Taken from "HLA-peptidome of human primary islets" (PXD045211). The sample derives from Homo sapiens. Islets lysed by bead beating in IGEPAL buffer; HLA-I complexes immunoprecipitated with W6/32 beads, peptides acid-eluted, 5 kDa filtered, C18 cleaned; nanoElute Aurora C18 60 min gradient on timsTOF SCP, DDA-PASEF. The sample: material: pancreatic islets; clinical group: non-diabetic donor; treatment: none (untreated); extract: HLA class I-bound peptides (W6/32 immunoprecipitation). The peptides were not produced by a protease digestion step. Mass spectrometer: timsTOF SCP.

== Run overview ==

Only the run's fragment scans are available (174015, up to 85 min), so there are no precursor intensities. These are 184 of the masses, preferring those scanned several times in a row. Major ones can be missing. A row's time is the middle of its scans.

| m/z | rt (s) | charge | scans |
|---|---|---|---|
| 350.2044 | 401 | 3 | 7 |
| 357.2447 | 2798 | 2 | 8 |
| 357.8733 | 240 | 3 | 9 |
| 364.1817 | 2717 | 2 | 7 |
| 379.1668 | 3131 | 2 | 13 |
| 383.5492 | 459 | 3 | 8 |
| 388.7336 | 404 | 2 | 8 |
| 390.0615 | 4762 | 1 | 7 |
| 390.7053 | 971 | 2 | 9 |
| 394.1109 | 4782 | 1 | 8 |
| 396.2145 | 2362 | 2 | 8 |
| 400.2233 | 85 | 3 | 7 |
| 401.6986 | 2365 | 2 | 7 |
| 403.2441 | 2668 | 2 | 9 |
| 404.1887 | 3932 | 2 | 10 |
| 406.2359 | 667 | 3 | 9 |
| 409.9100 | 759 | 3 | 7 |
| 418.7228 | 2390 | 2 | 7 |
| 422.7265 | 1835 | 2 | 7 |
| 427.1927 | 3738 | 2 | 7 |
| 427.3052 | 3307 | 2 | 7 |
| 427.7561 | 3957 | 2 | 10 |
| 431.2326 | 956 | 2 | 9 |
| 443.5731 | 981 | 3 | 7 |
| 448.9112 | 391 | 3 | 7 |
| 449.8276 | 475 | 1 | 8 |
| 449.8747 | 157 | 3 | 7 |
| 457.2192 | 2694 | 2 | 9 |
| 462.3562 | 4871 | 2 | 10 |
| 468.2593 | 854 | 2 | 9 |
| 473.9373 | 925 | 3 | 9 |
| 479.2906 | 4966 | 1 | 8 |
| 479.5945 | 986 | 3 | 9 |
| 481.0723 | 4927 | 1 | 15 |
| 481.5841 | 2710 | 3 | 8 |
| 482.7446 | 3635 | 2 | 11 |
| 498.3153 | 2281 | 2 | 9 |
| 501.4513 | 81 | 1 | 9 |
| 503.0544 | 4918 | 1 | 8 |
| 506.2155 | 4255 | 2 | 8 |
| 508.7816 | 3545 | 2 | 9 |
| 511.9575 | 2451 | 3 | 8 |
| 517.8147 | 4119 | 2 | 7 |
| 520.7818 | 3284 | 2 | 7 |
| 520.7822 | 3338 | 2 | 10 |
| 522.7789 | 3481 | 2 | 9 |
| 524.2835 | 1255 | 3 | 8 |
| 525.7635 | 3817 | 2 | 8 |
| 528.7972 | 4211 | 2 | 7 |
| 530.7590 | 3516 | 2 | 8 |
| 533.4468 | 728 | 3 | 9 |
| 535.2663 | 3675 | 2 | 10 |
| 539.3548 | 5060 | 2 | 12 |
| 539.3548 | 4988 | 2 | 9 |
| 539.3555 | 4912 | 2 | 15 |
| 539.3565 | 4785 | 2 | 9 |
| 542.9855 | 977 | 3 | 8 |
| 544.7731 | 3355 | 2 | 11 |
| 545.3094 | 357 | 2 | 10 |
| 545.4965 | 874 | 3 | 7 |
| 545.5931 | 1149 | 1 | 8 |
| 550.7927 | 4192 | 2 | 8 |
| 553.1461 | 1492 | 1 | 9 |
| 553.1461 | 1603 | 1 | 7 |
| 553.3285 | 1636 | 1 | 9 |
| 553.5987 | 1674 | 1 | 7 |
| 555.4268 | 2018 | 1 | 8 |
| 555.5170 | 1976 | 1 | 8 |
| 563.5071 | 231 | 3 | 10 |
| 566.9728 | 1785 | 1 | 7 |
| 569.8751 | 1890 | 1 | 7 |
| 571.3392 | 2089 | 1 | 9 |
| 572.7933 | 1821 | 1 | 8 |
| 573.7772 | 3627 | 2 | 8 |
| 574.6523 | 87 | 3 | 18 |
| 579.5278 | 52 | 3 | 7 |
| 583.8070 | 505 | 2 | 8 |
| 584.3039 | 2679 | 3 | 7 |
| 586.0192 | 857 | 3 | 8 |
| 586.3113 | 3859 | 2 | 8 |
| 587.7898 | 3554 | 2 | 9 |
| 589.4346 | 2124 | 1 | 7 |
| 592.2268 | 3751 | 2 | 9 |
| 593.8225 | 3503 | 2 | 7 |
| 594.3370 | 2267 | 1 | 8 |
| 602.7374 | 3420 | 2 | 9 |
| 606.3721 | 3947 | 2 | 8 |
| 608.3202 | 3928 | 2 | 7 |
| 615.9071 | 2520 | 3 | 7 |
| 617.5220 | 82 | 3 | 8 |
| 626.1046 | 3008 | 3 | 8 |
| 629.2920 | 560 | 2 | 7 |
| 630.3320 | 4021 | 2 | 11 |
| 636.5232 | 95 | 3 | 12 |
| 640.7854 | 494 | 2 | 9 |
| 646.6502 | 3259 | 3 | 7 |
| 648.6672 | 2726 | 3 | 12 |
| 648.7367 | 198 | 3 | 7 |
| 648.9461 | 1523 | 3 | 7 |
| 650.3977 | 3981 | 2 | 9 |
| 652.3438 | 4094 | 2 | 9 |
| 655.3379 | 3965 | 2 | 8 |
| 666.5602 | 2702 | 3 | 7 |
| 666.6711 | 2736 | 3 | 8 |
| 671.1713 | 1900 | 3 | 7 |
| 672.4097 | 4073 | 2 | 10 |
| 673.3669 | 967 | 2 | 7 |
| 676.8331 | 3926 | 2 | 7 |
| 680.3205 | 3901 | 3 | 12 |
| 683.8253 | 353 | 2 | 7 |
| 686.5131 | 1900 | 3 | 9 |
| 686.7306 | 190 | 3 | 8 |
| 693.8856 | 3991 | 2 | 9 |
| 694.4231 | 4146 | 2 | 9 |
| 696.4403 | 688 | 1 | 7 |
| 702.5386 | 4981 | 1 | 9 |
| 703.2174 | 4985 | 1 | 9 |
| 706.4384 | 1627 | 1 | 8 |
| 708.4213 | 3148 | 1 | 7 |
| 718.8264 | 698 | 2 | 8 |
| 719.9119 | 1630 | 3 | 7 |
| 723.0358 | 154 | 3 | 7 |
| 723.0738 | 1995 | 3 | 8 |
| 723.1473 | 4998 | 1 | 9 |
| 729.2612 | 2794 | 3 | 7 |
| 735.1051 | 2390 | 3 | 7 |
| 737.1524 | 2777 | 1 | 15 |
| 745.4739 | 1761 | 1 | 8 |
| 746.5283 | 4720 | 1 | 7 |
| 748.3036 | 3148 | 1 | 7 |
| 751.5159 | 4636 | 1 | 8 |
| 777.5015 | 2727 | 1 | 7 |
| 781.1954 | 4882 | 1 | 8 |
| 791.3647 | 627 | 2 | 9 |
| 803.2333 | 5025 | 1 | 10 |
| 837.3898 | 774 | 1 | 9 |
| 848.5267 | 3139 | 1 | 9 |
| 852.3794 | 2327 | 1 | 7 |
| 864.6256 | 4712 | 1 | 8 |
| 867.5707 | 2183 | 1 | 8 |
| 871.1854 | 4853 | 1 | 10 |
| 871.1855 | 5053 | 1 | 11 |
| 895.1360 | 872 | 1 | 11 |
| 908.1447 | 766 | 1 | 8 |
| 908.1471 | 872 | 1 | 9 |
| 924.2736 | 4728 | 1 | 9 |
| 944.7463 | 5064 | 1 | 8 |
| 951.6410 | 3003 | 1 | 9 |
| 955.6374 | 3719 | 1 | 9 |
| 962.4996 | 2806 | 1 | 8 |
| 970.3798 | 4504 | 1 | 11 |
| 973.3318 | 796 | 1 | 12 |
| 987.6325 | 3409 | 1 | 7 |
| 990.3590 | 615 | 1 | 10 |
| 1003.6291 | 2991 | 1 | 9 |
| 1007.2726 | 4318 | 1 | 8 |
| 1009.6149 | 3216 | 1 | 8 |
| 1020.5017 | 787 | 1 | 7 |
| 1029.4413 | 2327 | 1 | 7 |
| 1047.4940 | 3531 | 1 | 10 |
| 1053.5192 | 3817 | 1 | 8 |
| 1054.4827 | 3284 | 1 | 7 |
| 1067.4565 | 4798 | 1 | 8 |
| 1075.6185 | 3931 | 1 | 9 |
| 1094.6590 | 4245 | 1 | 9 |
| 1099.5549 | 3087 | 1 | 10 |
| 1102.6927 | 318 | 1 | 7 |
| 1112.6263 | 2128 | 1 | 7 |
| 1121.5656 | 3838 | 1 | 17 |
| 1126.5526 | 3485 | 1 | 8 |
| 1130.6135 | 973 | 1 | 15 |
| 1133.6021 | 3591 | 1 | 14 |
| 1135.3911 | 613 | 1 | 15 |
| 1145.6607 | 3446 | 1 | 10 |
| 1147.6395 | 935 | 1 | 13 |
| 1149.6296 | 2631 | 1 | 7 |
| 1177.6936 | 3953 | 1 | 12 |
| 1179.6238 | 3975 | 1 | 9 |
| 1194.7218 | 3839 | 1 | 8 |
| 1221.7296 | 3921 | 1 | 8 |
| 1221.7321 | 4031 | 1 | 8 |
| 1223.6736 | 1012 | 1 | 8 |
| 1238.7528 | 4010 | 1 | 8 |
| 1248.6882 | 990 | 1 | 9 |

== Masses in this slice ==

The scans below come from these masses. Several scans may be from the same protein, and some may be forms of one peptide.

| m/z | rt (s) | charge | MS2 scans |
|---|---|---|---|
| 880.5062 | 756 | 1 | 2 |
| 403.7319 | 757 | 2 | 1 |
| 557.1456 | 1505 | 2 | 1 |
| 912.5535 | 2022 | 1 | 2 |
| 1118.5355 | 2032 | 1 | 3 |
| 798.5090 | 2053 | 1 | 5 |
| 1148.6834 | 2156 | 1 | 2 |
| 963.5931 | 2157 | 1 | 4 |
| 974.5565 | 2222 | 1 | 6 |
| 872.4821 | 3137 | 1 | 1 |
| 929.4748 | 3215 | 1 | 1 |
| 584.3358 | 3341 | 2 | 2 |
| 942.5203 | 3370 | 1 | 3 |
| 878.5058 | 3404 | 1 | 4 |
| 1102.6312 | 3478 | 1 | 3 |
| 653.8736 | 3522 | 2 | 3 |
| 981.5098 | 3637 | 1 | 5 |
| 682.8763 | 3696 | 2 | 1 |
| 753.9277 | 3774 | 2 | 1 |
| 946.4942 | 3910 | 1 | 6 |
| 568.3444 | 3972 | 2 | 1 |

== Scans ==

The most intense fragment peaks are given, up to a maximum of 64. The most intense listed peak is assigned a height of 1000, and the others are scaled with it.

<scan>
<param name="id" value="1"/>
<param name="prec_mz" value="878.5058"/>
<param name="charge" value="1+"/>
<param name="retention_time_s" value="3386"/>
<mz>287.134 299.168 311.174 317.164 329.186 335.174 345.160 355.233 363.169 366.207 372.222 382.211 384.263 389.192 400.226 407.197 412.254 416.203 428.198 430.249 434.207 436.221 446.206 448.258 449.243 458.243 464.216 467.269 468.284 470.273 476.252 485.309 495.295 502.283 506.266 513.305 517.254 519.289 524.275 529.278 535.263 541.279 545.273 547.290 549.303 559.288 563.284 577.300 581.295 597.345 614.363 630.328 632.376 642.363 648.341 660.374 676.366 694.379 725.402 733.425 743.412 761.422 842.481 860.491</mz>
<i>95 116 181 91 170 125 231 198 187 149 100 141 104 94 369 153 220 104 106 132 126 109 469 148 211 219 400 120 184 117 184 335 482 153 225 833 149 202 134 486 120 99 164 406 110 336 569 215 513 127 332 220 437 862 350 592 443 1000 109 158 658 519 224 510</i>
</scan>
Call: AIIGGTFTV, probability 0.99
Interpreted peaks: IGGT internal 329.186 | b4 355.233 | GGTF internal 363.169 | y3 366.207 | a5 384.263 | GTFT internal 407.197 | b5 412.254 | y4-H2O 449.243 | a6 485.309 | b6-H2O 495.295 | y5-H2O 506.266 | b6 513.305 | y5 524.275 | y6-H2O 563.284 | y6 581.295 | a7 632.376 | b7-H2O 642.363 | b7 660.374 | y7-H2O 676.366 | y7 694.379 | a8 733.425 | b8-H2O 743.412 | b8 761.422 | precursor-H2O 860.491

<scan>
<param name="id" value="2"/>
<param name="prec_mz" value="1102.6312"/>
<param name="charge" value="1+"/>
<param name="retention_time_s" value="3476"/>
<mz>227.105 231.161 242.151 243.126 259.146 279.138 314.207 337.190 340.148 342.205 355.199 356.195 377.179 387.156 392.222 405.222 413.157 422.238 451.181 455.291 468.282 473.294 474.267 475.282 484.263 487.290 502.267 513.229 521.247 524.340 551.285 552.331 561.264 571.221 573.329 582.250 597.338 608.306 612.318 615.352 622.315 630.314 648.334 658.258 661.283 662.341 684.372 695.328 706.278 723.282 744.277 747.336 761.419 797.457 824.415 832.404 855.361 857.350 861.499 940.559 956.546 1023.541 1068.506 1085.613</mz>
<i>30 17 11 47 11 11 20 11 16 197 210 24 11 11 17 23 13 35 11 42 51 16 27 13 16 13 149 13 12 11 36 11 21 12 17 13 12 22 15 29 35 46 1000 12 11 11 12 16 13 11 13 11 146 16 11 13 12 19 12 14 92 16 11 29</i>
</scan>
Call: [+42.0106]-SLVIPEKFQ, probability 0.99
Interpreted peaks: PE internal 227.105 | b2 243.126 | a3 314.207 | PEK-H2O internal 337.190 | b3 342.205 | PEK internal 355.199 | y3 422.238 | b4 455.291 | IPEK internal 468.282 | PEKF internal 502.267 | a5 524.340 | y4 551.285 | b5 552.331 | y5-H2O 630.314 | y5 648.334 | y6 761.419 | b8 956.546 | precursor-NH3 1085.613

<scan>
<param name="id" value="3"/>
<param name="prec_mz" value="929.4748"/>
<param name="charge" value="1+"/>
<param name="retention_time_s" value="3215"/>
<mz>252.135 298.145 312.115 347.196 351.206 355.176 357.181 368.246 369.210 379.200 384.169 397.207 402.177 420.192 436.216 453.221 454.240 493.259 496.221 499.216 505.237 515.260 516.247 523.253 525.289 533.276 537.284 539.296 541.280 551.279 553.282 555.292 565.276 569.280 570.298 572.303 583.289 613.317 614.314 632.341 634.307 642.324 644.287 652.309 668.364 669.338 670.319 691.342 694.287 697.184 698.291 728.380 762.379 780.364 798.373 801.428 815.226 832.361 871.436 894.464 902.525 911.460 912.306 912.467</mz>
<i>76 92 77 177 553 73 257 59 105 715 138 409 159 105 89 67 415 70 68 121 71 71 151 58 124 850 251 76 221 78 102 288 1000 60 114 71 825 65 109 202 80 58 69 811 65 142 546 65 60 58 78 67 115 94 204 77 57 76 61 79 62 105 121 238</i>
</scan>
Call: EPAVWSQL, probability 0.99
Interpreted peaks: b3 298.145 | y3 347.196 | a4 369.210 | b4-H2O 379.200 | WSQ-H2O internal 384.169 | b4 397.207 | WSQ internal 402.177 | PAVW internal 454.240 | y4-H2O 515.260 | y4-NH3 516.247 | y4 533.276 | PAVWS internal 541.280 | a5 555.292 | b5-H2O 565.276 | b5 583.289 | y5-H2O 614.314 | y5 632.341 | a6 642.324 | b6-H2O 652.309 | PAVWSQ internal 669.338 | b6 670.319 | b7-H2O 780.364 | b7 798.373 | precursor-H2O 911.460 | precursor-NH3 912.467

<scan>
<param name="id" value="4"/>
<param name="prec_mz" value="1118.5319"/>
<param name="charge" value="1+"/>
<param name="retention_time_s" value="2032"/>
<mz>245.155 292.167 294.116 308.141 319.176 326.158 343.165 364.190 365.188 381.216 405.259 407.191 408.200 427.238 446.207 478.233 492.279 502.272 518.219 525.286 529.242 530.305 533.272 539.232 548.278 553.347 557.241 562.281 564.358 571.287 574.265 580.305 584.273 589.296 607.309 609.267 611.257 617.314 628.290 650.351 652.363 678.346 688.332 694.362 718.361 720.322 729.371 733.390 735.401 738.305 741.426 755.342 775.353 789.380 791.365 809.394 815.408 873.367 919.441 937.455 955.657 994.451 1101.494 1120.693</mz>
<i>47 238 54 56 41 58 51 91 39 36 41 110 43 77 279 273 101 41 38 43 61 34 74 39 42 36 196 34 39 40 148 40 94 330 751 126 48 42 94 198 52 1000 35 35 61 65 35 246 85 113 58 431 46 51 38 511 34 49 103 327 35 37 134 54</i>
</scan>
Call: SLYKDAMQY, probability 0.99
Interpreted peaks: YK internal 292.167 | b3 364.190 | b3 isotope 365.188 | YKD internal 407.191 | YKD internal isotope 408.200 | KDAM internal 446.207 | YKDA internal 478.233 | b4 492.279 | b5-H2O 589.296 | b5 607.309 | a6 650.351 | b6 678.346 | y6-NH3 738.305 | y6 755.342 | b7-H2O 791.365 | b7 809.394 | b8-H2O 919.441 | b8 937.455 | precursor-NH3 1101.494

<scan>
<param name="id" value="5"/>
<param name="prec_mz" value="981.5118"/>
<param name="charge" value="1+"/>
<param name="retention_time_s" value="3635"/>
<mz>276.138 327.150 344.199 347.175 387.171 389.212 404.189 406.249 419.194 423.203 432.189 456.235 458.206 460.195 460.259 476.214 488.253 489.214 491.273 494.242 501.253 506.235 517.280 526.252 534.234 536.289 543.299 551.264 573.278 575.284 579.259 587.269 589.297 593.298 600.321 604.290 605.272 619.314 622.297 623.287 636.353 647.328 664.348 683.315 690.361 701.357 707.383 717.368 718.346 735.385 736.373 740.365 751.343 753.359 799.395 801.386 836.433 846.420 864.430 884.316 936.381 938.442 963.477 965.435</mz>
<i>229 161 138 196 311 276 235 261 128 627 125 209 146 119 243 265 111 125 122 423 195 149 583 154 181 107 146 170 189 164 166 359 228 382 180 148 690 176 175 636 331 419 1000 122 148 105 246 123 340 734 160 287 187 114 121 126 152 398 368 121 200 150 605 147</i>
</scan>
Call: LQFQFAEV, probability 0.99
Interpreted peaks: QFA internal 347.175 | QFQ internal 404.189 | FQF internal 423.203 | QFAE internal 476.214 | FQFA internal 494.242 | b4 517.280 | QFQF internal 551.264 | y5-H2O 575.284 | y5 593.298 | a5 636.353 | b5-NH3 647.328 | b5 664.348 | a6 707.383 | b6 735.385 | y6 740.365 | a7 836.433 | b7-H2O 846.420 | b7 864.430

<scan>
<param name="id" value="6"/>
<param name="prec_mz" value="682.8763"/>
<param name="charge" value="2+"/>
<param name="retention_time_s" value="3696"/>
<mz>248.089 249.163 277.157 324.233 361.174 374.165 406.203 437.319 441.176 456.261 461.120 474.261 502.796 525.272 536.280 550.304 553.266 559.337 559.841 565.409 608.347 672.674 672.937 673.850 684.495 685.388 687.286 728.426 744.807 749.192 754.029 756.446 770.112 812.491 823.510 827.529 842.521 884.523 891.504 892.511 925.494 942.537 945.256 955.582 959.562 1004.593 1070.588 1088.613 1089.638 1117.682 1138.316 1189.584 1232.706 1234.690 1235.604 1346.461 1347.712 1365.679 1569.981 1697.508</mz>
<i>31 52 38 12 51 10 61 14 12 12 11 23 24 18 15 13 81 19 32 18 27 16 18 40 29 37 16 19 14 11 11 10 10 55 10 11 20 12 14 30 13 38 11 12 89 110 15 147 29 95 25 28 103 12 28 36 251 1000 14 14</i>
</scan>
Call: YLEFKPLLLND, probability 0.99
Interpreted peaks: y2 248.089 | a2 249.163 | b2 277.157 | PLL internal 324.233 | y3 361.174 | b3 406.203 | PLLL internal 437.319 | y4 474.261 | b8^2+ 502.796 | a4 525.272 | y9-NH3^2+ 536.280 | b4 553.266 | b9^2+ 559.337 | y7 812.491 | b7 891.504 | y8-NH3 942.537 | y8 959.562 | b8 1004.593 | y9-H2O 1070.588 | y9 1088.613 | b9 1117.682

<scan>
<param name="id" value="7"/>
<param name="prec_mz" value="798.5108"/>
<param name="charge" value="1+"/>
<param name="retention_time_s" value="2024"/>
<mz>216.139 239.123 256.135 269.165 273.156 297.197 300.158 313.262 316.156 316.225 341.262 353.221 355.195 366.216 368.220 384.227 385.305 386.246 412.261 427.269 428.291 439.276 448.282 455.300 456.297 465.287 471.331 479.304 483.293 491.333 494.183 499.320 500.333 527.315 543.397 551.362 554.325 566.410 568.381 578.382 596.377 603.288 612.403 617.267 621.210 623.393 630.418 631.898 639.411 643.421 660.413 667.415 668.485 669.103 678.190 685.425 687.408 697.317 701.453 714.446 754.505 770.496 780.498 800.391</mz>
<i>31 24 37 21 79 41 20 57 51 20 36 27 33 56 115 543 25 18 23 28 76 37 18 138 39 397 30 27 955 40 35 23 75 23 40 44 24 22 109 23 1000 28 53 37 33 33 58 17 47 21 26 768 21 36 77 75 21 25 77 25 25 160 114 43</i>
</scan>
Call: PASKVIAL, probability 0.98
Interpreted peaks: SK internal 216.139 | b3 256.135 | y3 316.225 | b4-H2O 366.216 | b4 384.227 | ASKV internal 386.246 | SKVI internal 428.291 | a5 455.300 | a5 isotope 456.297 | b5-H2O 465.287 | b5 483.293 | y5 543.397 | a6 568.381 | b6-H2O 578.382 | b6 596.377 | y6-H2O 612.403 | y6 630.418 | a7 639.411 | b7 667.415 | y7 701.453 | precursor-H2O 780.498

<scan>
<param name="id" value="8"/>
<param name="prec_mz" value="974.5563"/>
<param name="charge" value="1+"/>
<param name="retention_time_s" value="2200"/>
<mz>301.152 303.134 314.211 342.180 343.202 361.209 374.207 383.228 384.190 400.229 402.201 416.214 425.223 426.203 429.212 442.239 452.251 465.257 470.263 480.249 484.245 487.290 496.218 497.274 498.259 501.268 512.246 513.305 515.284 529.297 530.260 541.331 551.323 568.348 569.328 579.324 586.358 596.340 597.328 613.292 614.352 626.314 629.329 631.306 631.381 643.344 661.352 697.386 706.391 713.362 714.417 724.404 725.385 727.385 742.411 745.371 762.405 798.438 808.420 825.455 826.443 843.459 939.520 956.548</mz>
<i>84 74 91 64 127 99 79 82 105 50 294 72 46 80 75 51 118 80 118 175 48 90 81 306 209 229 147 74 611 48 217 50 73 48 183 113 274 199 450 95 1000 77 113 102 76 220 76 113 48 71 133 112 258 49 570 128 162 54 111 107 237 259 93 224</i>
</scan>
Call: VLTSNVQTI, probability 0.99
Interpreted peaks: SNV internal 301.152 | TSN internal 303.134 | b3 314.211 | NVQ internal 342.180 | y3-H2O 343.202 | y3 361.209 | b4-H2O 383.228 | TSNV internal 402.201 | LTSN internal 416.214 | SNVQ internal 429.212 | a5 487.290 | b5-H2O 497.274 | b5-NH3 498.259 | b5 515.284 | a6 586.358 | b6-H2O 596.340 | b6-NH3 597.328 | b6 614.352 | y6-H2O 643.344 | y6 661.352 | a7 714.417 | b7-H2O 724.404 | b7-NH3 725.385 | b7 742.411 | y7-NH3 745.371 | y7 762.405 | b8-H2O 825.455 | b8 843.459 | precursor-H2O 956.548

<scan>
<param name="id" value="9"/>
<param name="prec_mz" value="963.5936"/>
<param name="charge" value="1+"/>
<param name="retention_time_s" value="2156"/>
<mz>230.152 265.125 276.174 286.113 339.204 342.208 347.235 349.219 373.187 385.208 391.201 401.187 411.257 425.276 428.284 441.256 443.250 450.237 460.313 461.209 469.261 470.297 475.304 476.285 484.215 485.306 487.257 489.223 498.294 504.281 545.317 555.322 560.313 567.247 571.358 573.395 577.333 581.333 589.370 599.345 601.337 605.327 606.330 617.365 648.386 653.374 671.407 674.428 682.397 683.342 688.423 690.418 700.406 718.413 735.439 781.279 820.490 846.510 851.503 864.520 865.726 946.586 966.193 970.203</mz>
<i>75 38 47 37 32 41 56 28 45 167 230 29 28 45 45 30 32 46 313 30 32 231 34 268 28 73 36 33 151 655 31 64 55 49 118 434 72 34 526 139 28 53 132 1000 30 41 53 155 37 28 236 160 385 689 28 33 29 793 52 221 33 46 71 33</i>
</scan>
Call: FKDIITKV, probability 0.99
Interpreted peaks: TK internal 230.152 | b2 276.174 | DII internal 342.208 | b3 391.201 | DIIT internal 443.250 | y4 460.313 | KDII internal 470.297 | a4 476.285 | b4-NH3 487.257 | b4 504.281 | y5 573.395 | a5 589.370 | b5 617.365 | y6 688.423 | a6 690.418 | b6-H2O 700.406 | b6 718.413 | b7 846.510

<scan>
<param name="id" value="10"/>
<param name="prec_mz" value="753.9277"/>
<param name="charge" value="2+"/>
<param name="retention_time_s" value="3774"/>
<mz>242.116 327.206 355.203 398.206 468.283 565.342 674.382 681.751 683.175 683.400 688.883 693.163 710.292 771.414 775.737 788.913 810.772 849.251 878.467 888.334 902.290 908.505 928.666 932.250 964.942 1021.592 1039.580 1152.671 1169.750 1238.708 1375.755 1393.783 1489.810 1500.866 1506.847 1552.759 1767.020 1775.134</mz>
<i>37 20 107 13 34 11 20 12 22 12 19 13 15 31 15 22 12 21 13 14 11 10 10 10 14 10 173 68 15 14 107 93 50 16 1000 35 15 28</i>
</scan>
Call: [+42.0106]-AQILPIRFQEHL, probability 0.99
Interpreted peaks: b2 242.116 | a3 327.206 | b3 355.203 | y3 398.206 | b4 468.283 | b5 565.342 | y11-NH3^2+ 688.883 | PIRFQE internal 771.414 | y8-H2O 1021.592 | y8 1039.580 | y9 1152.671 | b10 1238.708 | b11 1375.755 | y11 1393.783 | precursor 1506.847

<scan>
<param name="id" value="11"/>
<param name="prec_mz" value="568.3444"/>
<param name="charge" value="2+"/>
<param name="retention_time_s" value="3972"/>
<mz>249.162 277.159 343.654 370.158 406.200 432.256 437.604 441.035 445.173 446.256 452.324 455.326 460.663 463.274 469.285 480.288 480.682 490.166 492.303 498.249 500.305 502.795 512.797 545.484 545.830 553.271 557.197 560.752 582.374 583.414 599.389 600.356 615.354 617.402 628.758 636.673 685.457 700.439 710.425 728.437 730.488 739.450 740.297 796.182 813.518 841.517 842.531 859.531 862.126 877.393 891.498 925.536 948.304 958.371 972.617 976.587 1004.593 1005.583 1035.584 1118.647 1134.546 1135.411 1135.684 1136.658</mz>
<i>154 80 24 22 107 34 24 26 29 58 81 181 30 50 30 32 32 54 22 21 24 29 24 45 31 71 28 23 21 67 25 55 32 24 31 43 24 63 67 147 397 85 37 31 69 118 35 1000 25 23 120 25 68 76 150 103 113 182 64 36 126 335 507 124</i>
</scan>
Against scan 6, this peptide measures about 229.06 Da lighter. Shared peaks include scan 6's b2, b3, b4, b7, b8 and b8^2+. Shifted by that mass: scan 6's y7 to 583.414 (y5 here), y8 to 730.488 (y6 here), y9 to 859.531 (y7 here).
Call: YLEFKPLLL, probability 0.99
Interpreted peaks: a2 249.162 | b2 277.159 | b3 406.200 | b7^2+ 446.256 | KPLL internal 452.324 | y4 455.326 | b8^2+ 502.795 | b4 553.271 | y5 583.414 | y6 730.488 | y7-H2O 841.517 | y7-H2O isotope 842.531 | y7 859.531 | b7 891.498 | y8 972.617 | a8 976.587 | b8 1004.593 | precursor 1135.684

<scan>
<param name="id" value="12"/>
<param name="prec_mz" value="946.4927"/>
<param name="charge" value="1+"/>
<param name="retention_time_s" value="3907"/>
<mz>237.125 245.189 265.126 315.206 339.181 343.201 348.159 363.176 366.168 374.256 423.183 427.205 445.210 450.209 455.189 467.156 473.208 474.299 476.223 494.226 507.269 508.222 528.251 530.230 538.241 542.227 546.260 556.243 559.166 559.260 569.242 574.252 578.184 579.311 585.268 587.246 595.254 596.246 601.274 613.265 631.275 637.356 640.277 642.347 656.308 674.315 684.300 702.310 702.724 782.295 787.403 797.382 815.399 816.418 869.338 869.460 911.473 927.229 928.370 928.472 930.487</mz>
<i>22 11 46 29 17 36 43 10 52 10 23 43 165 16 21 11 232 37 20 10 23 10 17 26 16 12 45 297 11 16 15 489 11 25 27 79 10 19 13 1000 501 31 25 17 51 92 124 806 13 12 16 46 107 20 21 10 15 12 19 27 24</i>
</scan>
Call: [-17.0265]-QPTYTGAII, probability 0.98
Interpreted peaks: y2 245.189 | TGAI internal 343.201 | TYT-H2O internal 348.159 | TYT internal 366.168 | TYTG internal 423.183 | a4 445.210 | b4-H2O 455.189 | b4 473.208 | y5 474.299 | a5 546.260 | b5-H2O 556.243 | b5 574.252 | b6-H2O 613.265 | b6 631.275 | y6 637.356 | a7 674.315 | b7-H2O 684.300 | b7 702.310 | a8 787.403 | b8-H2O 797.382 | b8 815.399 | precursor-H2O 928.472

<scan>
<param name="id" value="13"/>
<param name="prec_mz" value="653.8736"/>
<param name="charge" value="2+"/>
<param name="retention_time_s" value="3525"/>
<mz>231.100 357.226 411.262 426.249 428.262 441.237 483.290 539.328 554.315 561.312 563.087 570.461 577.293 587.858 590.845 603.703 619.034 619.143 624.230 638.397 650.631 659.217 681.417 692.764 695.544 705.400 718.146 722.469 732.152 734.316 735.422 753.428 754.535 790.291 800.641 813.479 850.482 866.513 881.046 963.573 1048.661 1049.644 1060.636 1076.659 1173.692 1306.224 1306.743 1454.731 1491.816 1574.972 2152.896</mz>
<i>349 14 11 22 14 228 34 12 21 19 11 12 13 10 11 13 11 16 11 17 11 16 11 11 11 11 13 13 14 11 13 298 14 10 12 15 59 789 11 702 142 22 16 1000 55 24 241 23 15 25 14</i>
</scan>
Call: SLRAPLDIPIPD, probability 0.99
Interpreted peaks: y2 231.100 | b3 357.226 | b4 428.262 | y4 441.237 | y5 554.315 | b6 638.397 | b7-H2O 735.422 | b7 753.428 | b8 866.513 | b9 963.573 | a10 1048.661 | b10 1076.659 | b11 1173.692 | precursor 1306.743

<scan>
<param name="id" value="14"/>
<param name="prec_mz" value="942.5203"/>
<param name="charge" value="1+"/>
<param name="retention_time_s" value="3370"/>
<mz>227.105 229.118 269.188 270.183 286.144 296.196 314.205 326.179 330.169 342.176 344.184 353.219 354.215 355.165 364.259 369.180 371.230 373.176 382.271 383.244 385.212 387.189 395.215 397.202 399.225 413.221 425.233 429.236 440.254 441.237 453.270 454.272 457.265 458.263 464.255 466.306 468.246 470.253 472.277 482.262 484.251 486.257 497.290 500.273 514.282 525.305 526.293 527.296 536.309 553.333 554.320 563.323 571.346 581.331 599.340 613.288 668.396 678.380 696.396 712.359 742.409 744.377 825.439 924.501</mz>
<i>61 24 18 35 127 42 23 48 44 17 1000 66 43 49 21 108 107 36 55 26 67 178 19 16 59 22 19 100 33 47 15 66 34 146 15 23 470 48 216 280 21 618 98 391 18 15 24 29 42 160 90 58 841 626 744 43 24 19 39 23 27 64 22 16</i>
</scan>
Call: VTLDGIPEV, probability 0.99
Interpreted peaks: PE internal 227.105 | y2-H2O 229.118 | LDG internal 286.144 | b3 314.205 | TLD internal 330.169 | y3 344.184 | TLDG internal 387.189 | LDGI internal 399.225 | b4 429.236 | y4 457.265 | a5 458.263 | b5-H2O 468.246 | b5 486.257 | y5 514.282 | a6 571.346 | b6-H2O 581.331 | b6 599.340 | a7 668.396 | b7-H2O 678.380 | b7 696.396 | y7 742.409 | b8 825.439 | precursor-H2O 924.501

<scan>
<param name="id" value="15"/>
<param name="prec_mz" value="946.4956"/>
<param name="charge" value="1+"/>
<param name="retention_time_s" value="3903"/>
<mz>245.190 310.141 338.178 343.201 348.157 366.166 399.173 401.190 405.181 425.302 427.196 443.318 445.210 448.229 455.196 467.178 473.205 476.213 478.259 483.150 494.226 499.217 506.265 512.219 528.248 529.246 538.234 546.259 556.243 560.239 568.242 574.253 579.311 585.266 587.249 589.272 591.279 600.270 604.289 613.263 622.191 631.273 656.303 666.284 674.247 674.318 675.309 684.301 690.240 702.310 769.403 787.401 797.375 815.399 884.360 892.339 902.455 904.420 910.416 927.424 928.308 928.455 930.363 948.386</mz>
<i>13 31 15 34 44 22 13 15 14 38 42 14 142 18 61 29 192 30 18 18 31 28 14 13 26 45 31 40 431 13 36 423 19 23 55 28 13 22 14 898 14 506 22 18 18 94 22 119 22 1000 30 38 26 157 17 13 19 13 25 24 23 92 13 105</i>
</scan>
Same precursor as scan 12 and at about the same time. Shared peaks include that scan's b4, b5, b6, b7, b8 and y2.
Call: [-17.0265]-QPTYTGAII, probability 0.99
Interpreted peaks: y2 245.190 | b3 310.141 | TGAI internal 343.201 | TYT-H2O internal 348.157 | TYT internal 366.166 | a4 445.210 | b4-H2O 455.196 | b4 473.205 | a5 546.259 | b5-H2O 556.243 | b5 574.253 | PTYTGA internal 591.279 | b6-H2O 613.263 | b6 631.273 | a7 674.318 | b7-H2O 684.301 | b7 702.310 | a8 787.401 | b8-H2O 797.375 | b8 815.399

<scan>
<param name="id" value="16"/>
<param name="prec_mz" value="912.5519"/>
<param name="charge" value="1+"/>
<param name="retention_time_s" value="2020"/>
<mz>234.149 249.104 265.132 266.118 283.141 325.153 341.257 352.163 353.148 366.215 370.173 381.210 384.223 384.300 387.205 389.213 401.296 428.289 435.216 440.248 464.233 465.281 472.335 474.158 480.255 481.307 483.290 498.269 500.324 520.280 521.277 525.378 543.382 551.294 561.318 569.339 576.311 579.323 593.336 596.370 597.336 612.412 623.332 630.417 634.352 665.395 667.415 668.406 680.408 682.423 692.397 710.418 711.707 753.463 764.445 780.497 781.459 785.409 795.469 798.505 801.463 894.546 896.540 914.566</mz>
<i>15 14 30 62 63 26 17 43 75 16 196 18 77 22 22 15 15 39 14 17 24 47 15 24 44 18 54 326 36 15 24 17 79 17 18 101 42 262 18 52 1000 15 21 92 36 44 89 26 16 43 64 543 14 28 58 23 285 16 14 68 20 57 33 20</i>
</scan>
Relative to scan 7, the neutral mass is about 114.04 Da heavier. The peaks in common include that scan's y6. Moved by the same mass: that scan's b3 to 370.173 (b4 here), b4 to 498.269 (b5 here), b5 to 597.336 (b6 here), b6 to 710.418 (b7 here), b7 to 781.459 (b8 here).
Call: NPASKVIAL, probability 0.99
Interpreted peaks: b3 283.141 | KVI internal 341.257 | b4-H2O 352.163 | b4-NH3 353.148 | b4 370.173 | PASK internal 384.223 | SKVI internal 428.289 | b5-H2O 480.255 | PASKV internal 483.290 | b5 498.269 | y5 543.382 | a6 569.339 | b6-H2O 579.323 | PASKVI internal 596.370 | b6 597.336 | y6-H2O 612.412 | y6 630.417 | a7 682.423 | b7-H2O 692.397 | b7 710.418 | a8 753.463 | b8-NH3 764.445 | y8-H2O 780.497 | b8 781.459 | y8 798.505 | precursor-H2O 894.546

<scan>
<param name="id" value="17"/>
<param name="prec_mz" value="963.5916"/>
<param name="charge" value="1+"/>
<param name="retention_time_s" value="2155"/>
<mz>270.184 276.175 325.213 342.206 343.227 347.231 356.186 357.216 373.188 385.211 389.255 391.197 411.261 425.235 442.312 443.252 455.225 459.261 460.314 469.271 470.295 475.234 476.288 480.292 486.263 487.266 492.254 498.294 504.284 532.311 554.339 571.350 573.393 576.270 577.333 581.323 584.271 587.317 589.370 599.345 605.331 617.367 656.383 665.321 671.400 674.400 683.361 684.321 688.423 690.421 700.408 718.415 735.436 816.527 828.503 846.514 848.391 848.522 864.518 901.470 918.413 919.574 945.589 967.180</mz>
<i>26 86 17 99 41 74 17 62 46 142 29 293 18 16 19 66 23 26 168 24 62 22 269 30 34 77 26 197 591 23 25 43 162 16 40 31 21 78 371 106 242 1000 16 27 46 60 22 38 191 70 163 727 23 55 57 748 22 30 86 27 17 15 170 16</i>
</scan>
Same precursor as scan 9 and at about the same time. Recurring here: that scan's b3, b4, b5, b6, b7, y4, y5 and y6.
Call: FKDIITKV, probability 0.99
Interpreted peaks: b2 276.175 | DII internal 342.206 | y3 347.231 | KDI internal 357.216 | b3 391.197 | y4-H2O 442.312 | DIIT internal 443.252 | y4 460.314 | KDII internal 470.295 | a4 476.288 | b4-H2O 486.263 | b4-NH3 487.266 | b4 504.284 | y5 573.393 | a5 589.370 | b5-H2O 599.345 | b5 617.367 | y6-NH3 671.400 | y6 688.423 | a6 690.421 | b6-H2O 700.408 | b6 718.415 | y7 816.527 | b7-H2O 828.503 | b7 846.514 | precursor-H2O 945.589

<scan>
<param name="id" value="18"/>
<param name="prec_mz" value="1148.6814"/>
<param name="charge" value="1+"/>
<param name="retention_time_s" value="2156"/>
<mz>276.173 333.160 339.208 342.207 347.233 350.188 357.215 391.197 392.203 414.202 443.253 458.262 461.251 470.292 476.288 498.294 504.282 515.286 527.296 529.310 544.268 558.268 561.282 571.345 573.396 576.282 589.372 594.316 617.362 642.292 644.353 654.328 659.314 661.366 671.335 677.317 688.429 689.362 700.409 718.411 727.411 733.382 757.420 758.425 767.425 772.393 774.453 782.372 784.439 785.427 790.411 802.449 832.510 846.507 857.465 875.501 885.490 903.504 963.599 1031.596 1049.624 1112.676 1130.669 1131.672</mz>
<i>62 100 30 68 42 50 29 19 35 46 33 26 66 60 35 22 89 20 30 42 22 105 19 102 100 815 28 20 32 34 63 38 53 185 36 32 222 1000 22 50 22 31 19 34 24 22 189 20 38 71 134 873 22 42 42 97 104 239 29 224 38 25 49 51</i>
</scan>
Compared with scan 9, this peptide measures about 185.09 Da heavier. The peaks in common include scan 9's y5 and y6. Moved by the same mass: scan 9's b2 to 461.251 (b4 here), b3 to 576.282 (b5 here), b4 to 689.362 (b6 here), b5 to 802.449 (b7 here), b6 to 903.504 (b8 here).
Call: GQFKDIITKV, probability 0.99
Interpreted peaks: FK internal 276.173 | b3 333.160 | DII internal 342.207 | y3 347.233 | KDI internal 357.215 | FKD internal 391.197 | DIIT internal 443.253 | b4 461.251 | FKDI internal 504.282 | b5-H2O 558.268 | y5 573.396 | b5 576.282 | a6 661.366 | y6 688.429 | b6 689.362 | a7 774.453 | b7-H2O 784.439 | b7-NH3 785.427 | b7 802.449 | a8 875.501 | b8-H2O 885.490 | b8 903.504 | y8 963.599 | b9 1031.596 | precursor-H2O 1130.669 | precursor-NH3 1131.672

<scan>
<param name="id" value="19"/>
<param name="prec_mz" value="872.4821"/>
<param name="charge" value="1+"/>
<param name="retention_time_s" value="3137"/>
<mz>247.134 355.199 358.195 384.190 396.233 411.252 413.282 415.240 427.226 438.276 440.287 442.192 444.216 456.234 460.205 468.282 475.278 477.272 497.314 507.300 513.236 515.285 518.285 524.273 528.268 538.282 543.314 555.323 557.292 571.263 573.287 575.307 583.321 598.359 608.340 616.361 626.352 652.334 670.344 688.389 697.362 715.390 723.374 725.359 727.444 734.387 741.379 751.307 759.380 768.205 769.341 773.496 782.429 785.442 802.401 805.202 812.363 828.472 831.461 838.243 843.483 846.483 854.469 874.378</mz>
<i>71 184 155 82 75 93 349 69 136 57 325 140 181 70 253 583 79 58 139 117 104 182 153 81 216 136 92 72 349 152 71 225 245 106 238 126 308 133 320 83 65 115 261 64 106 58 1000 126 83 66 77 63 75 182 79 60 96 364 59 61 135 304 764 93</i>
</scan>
Call: SPLGLGTDI, probability 0.95
Interpreted peaks: b4 355.199 | PLGLG internal 438.276 | a5 440.287 | b5 468.282 | y5 518.285 | y6-H2O 557.292 | y6 575.307 | a7 598.359 | b7-H2O 608.340 | b7 626.352 | y7 688.389 | b8-H2O 723.374 | b8 741.379 | y8 785.442 | precursor-H2O 854.469

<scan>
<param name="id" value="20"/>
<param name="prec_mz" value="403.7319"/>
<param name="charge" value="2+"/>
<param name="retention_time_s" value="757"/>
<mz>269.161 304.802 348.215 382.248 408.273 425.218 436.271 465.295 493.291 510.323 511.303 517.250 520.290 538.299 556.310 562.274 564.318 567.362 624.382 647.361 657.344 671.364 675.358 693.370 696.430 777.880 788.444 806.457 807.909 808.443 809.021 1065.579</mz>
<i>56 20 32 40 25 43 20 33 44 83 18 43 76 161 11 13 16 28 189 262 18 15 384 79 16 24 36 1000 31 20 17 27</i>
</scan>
Call: [-17.0265]-QAGGKLHI, probability 0.99
Interpreted peaks: y2 269.161 | y7^2+ 348.215 | y3 382.248 | b5 425.218 | GKLH internal 436.271 | b6-H2O 520.290 | b6 538.299 | y5 567.362 | y6 624.382 | a7 647.361 | b7-H2O 657.344 | b7 675.358 | precursor 806.457

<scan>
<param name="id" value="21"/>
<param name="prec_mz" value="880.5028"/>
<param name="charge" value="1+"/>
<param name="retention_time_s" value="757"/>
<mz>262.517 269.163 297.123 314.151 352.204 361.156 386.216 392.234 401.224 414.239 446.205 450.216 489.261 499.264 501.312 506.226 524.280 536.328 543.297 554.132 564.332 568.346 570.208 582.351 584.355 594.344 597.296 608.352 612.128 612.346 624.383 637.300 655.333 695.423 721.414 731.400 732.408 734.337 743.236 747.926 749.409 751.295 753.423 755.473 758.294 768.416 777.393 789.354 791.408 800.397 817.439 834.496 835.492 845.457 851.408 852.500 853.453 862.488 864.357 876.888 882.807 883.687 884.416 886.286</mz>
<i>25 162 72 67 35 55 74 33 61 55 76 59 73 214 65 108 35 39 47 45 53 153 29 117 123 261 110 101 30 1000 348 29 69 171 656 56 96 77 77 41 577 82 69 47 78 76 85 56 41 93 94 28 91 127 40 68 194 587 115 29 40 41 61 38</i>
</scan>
Against scan 20, the neutral mass is about 74.05 Da heavier. Shared peaks include scan 20's y2 and y6. Shifted by that mass: scan 20's b5 to 499.264 (b6 here), b6 to 612.346 (b7 here), b7 to 749.409 (b8 here).
Call: GQAGGKLHI, probability 0.99
Interpreted peaks: y2 269.163 | b4-NH3 297.123 | b4 314.151 | b6 499.264 | a7 584.355 | b7-H2O 594.344 | b7 612.346 | y6 624.383 | y7 695.423 | a8 721.414 | b8-H2O 731.400 | b8 749.409 | precursor-H2O 862.488

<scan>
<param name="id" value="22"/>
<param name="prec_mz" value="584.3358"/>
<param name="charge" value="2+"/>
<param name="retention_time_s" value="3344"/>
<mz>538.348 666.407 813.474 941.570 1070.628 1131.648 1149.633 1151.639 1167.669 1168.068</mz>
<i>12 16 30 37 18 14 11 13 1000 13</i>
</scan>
Call: PEKFQHILR, probability 0.90
Interpreted peaks: y4 538.348 | y5 666.407 | y6 813.474 | y7 941.570 | precursor 1167.669

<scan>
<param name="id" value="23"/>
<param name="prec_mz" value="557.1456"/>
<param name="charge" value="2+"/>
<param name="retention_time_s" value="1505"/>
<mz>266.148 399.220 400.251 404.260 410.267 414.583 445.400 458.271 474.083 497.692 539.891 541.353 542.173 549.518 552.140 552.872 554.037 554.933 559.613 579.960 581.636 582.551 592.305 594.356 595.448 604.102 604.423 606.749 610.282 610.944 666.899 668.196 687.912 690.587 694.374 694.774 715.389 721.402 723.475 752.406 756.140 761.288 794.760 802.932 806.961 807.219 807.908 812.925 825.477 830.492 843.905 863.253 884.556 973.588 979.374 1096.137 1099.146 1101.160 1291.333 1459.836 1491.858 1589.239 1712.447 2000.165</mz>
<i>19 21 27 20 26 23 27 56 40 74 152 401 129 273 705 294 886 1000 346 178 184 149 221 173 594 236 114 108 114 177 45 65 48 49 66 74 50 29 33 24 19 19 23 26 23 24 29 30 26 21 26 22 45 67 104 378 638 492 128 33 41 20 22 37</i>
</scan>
Call: not identified

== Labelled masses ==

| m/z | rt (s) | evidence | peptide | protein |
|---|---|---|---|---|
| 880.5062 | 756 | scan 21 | GQAGGKLHI | CLTC |
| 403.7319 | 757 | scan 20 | [-17.0265]-QAGGKLHI | CLTC |
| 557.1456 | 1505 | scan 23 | not assigned | - |
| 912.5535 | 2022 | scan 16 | NPASKVIAL | CLTC (or a close relative) |
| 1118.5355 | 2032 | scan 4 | SLYKDAMQY | CLTC |
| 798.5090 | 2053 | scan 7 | PASKVIAL | CLTC (or a close relative) |
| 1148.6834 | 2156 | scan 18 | GQFKDIITKV | CLTC (or a close relative) |
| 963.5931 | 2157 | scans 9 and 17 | FKDIITKV | CLTC (or a close relative) |
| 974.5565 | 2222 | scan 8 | VLTSNVQTI | ELF1 |
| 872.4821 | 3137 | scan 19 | SPLGLGTDI | FAAH |
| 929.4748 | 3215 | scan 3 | EPAVWSQL | CLTC (or a close relative) |
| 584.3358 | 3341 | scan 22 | PEKFQHILR | RPS18 |
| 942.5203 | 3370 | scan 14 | VTLDGIPEV | ELF1 |
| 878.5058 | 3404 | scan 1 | AIIGGTFTV | ERGIC1 |
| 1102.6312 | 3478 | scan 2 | [+42.0106]-SLVIPEKFQ | RPS18 |
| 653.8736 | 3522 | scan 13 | SLRAPLDIPIPD | PSME2 |
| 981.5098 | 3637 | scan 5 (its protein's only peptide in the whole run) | LQFQFAEV | LRRFIP1 (rests on one peptide) |
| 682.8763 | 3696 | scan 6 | YLEFKPLLLND | CLTC |
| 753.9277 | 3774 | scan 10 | [+42.0106]-AQILPIRFQEHL | CLTC |
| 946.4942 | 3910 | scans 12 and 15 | [-17.0265]-QPTYTGAII | ERGIC1 |
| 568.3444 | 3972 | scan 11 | YLEFKPLLL | CLTC |

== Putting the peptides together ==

- Scans 1, 12 and 15: 2 peptides of Endoplasmic reticulum-Golgi intermediate compartment protein 1 (ERGIC1, Q969X5). These scans cover residues 20-28 and 258-266 of its 290 residues.
- Scans 2 and 22: 2 peptides of Small ribosomal subunit protein uS13 (RPS18, P62269). These scans cover residues 2-14 of its 152 residues.
- Scans 3, 4, 6, 7, 9, 10, 11, 16, 17, 18, 20 and 21: 11 peptides of Clathrin heavy chain 1 (CLTC, Q00610). These scans cover residues 2-13, 74-82, 222-230, 1104-1111, 1389-1398, 1411-1421 and 1532-1540 of its 1675 residues. 5 of the peptides could also come from a close relative.
- Scans 8 and 14: 2 peptides of ETS-related transcription factor Elf-1 (ELF1, P32519). These scans cover residues 142-150 and 507-515 of its 619 residues.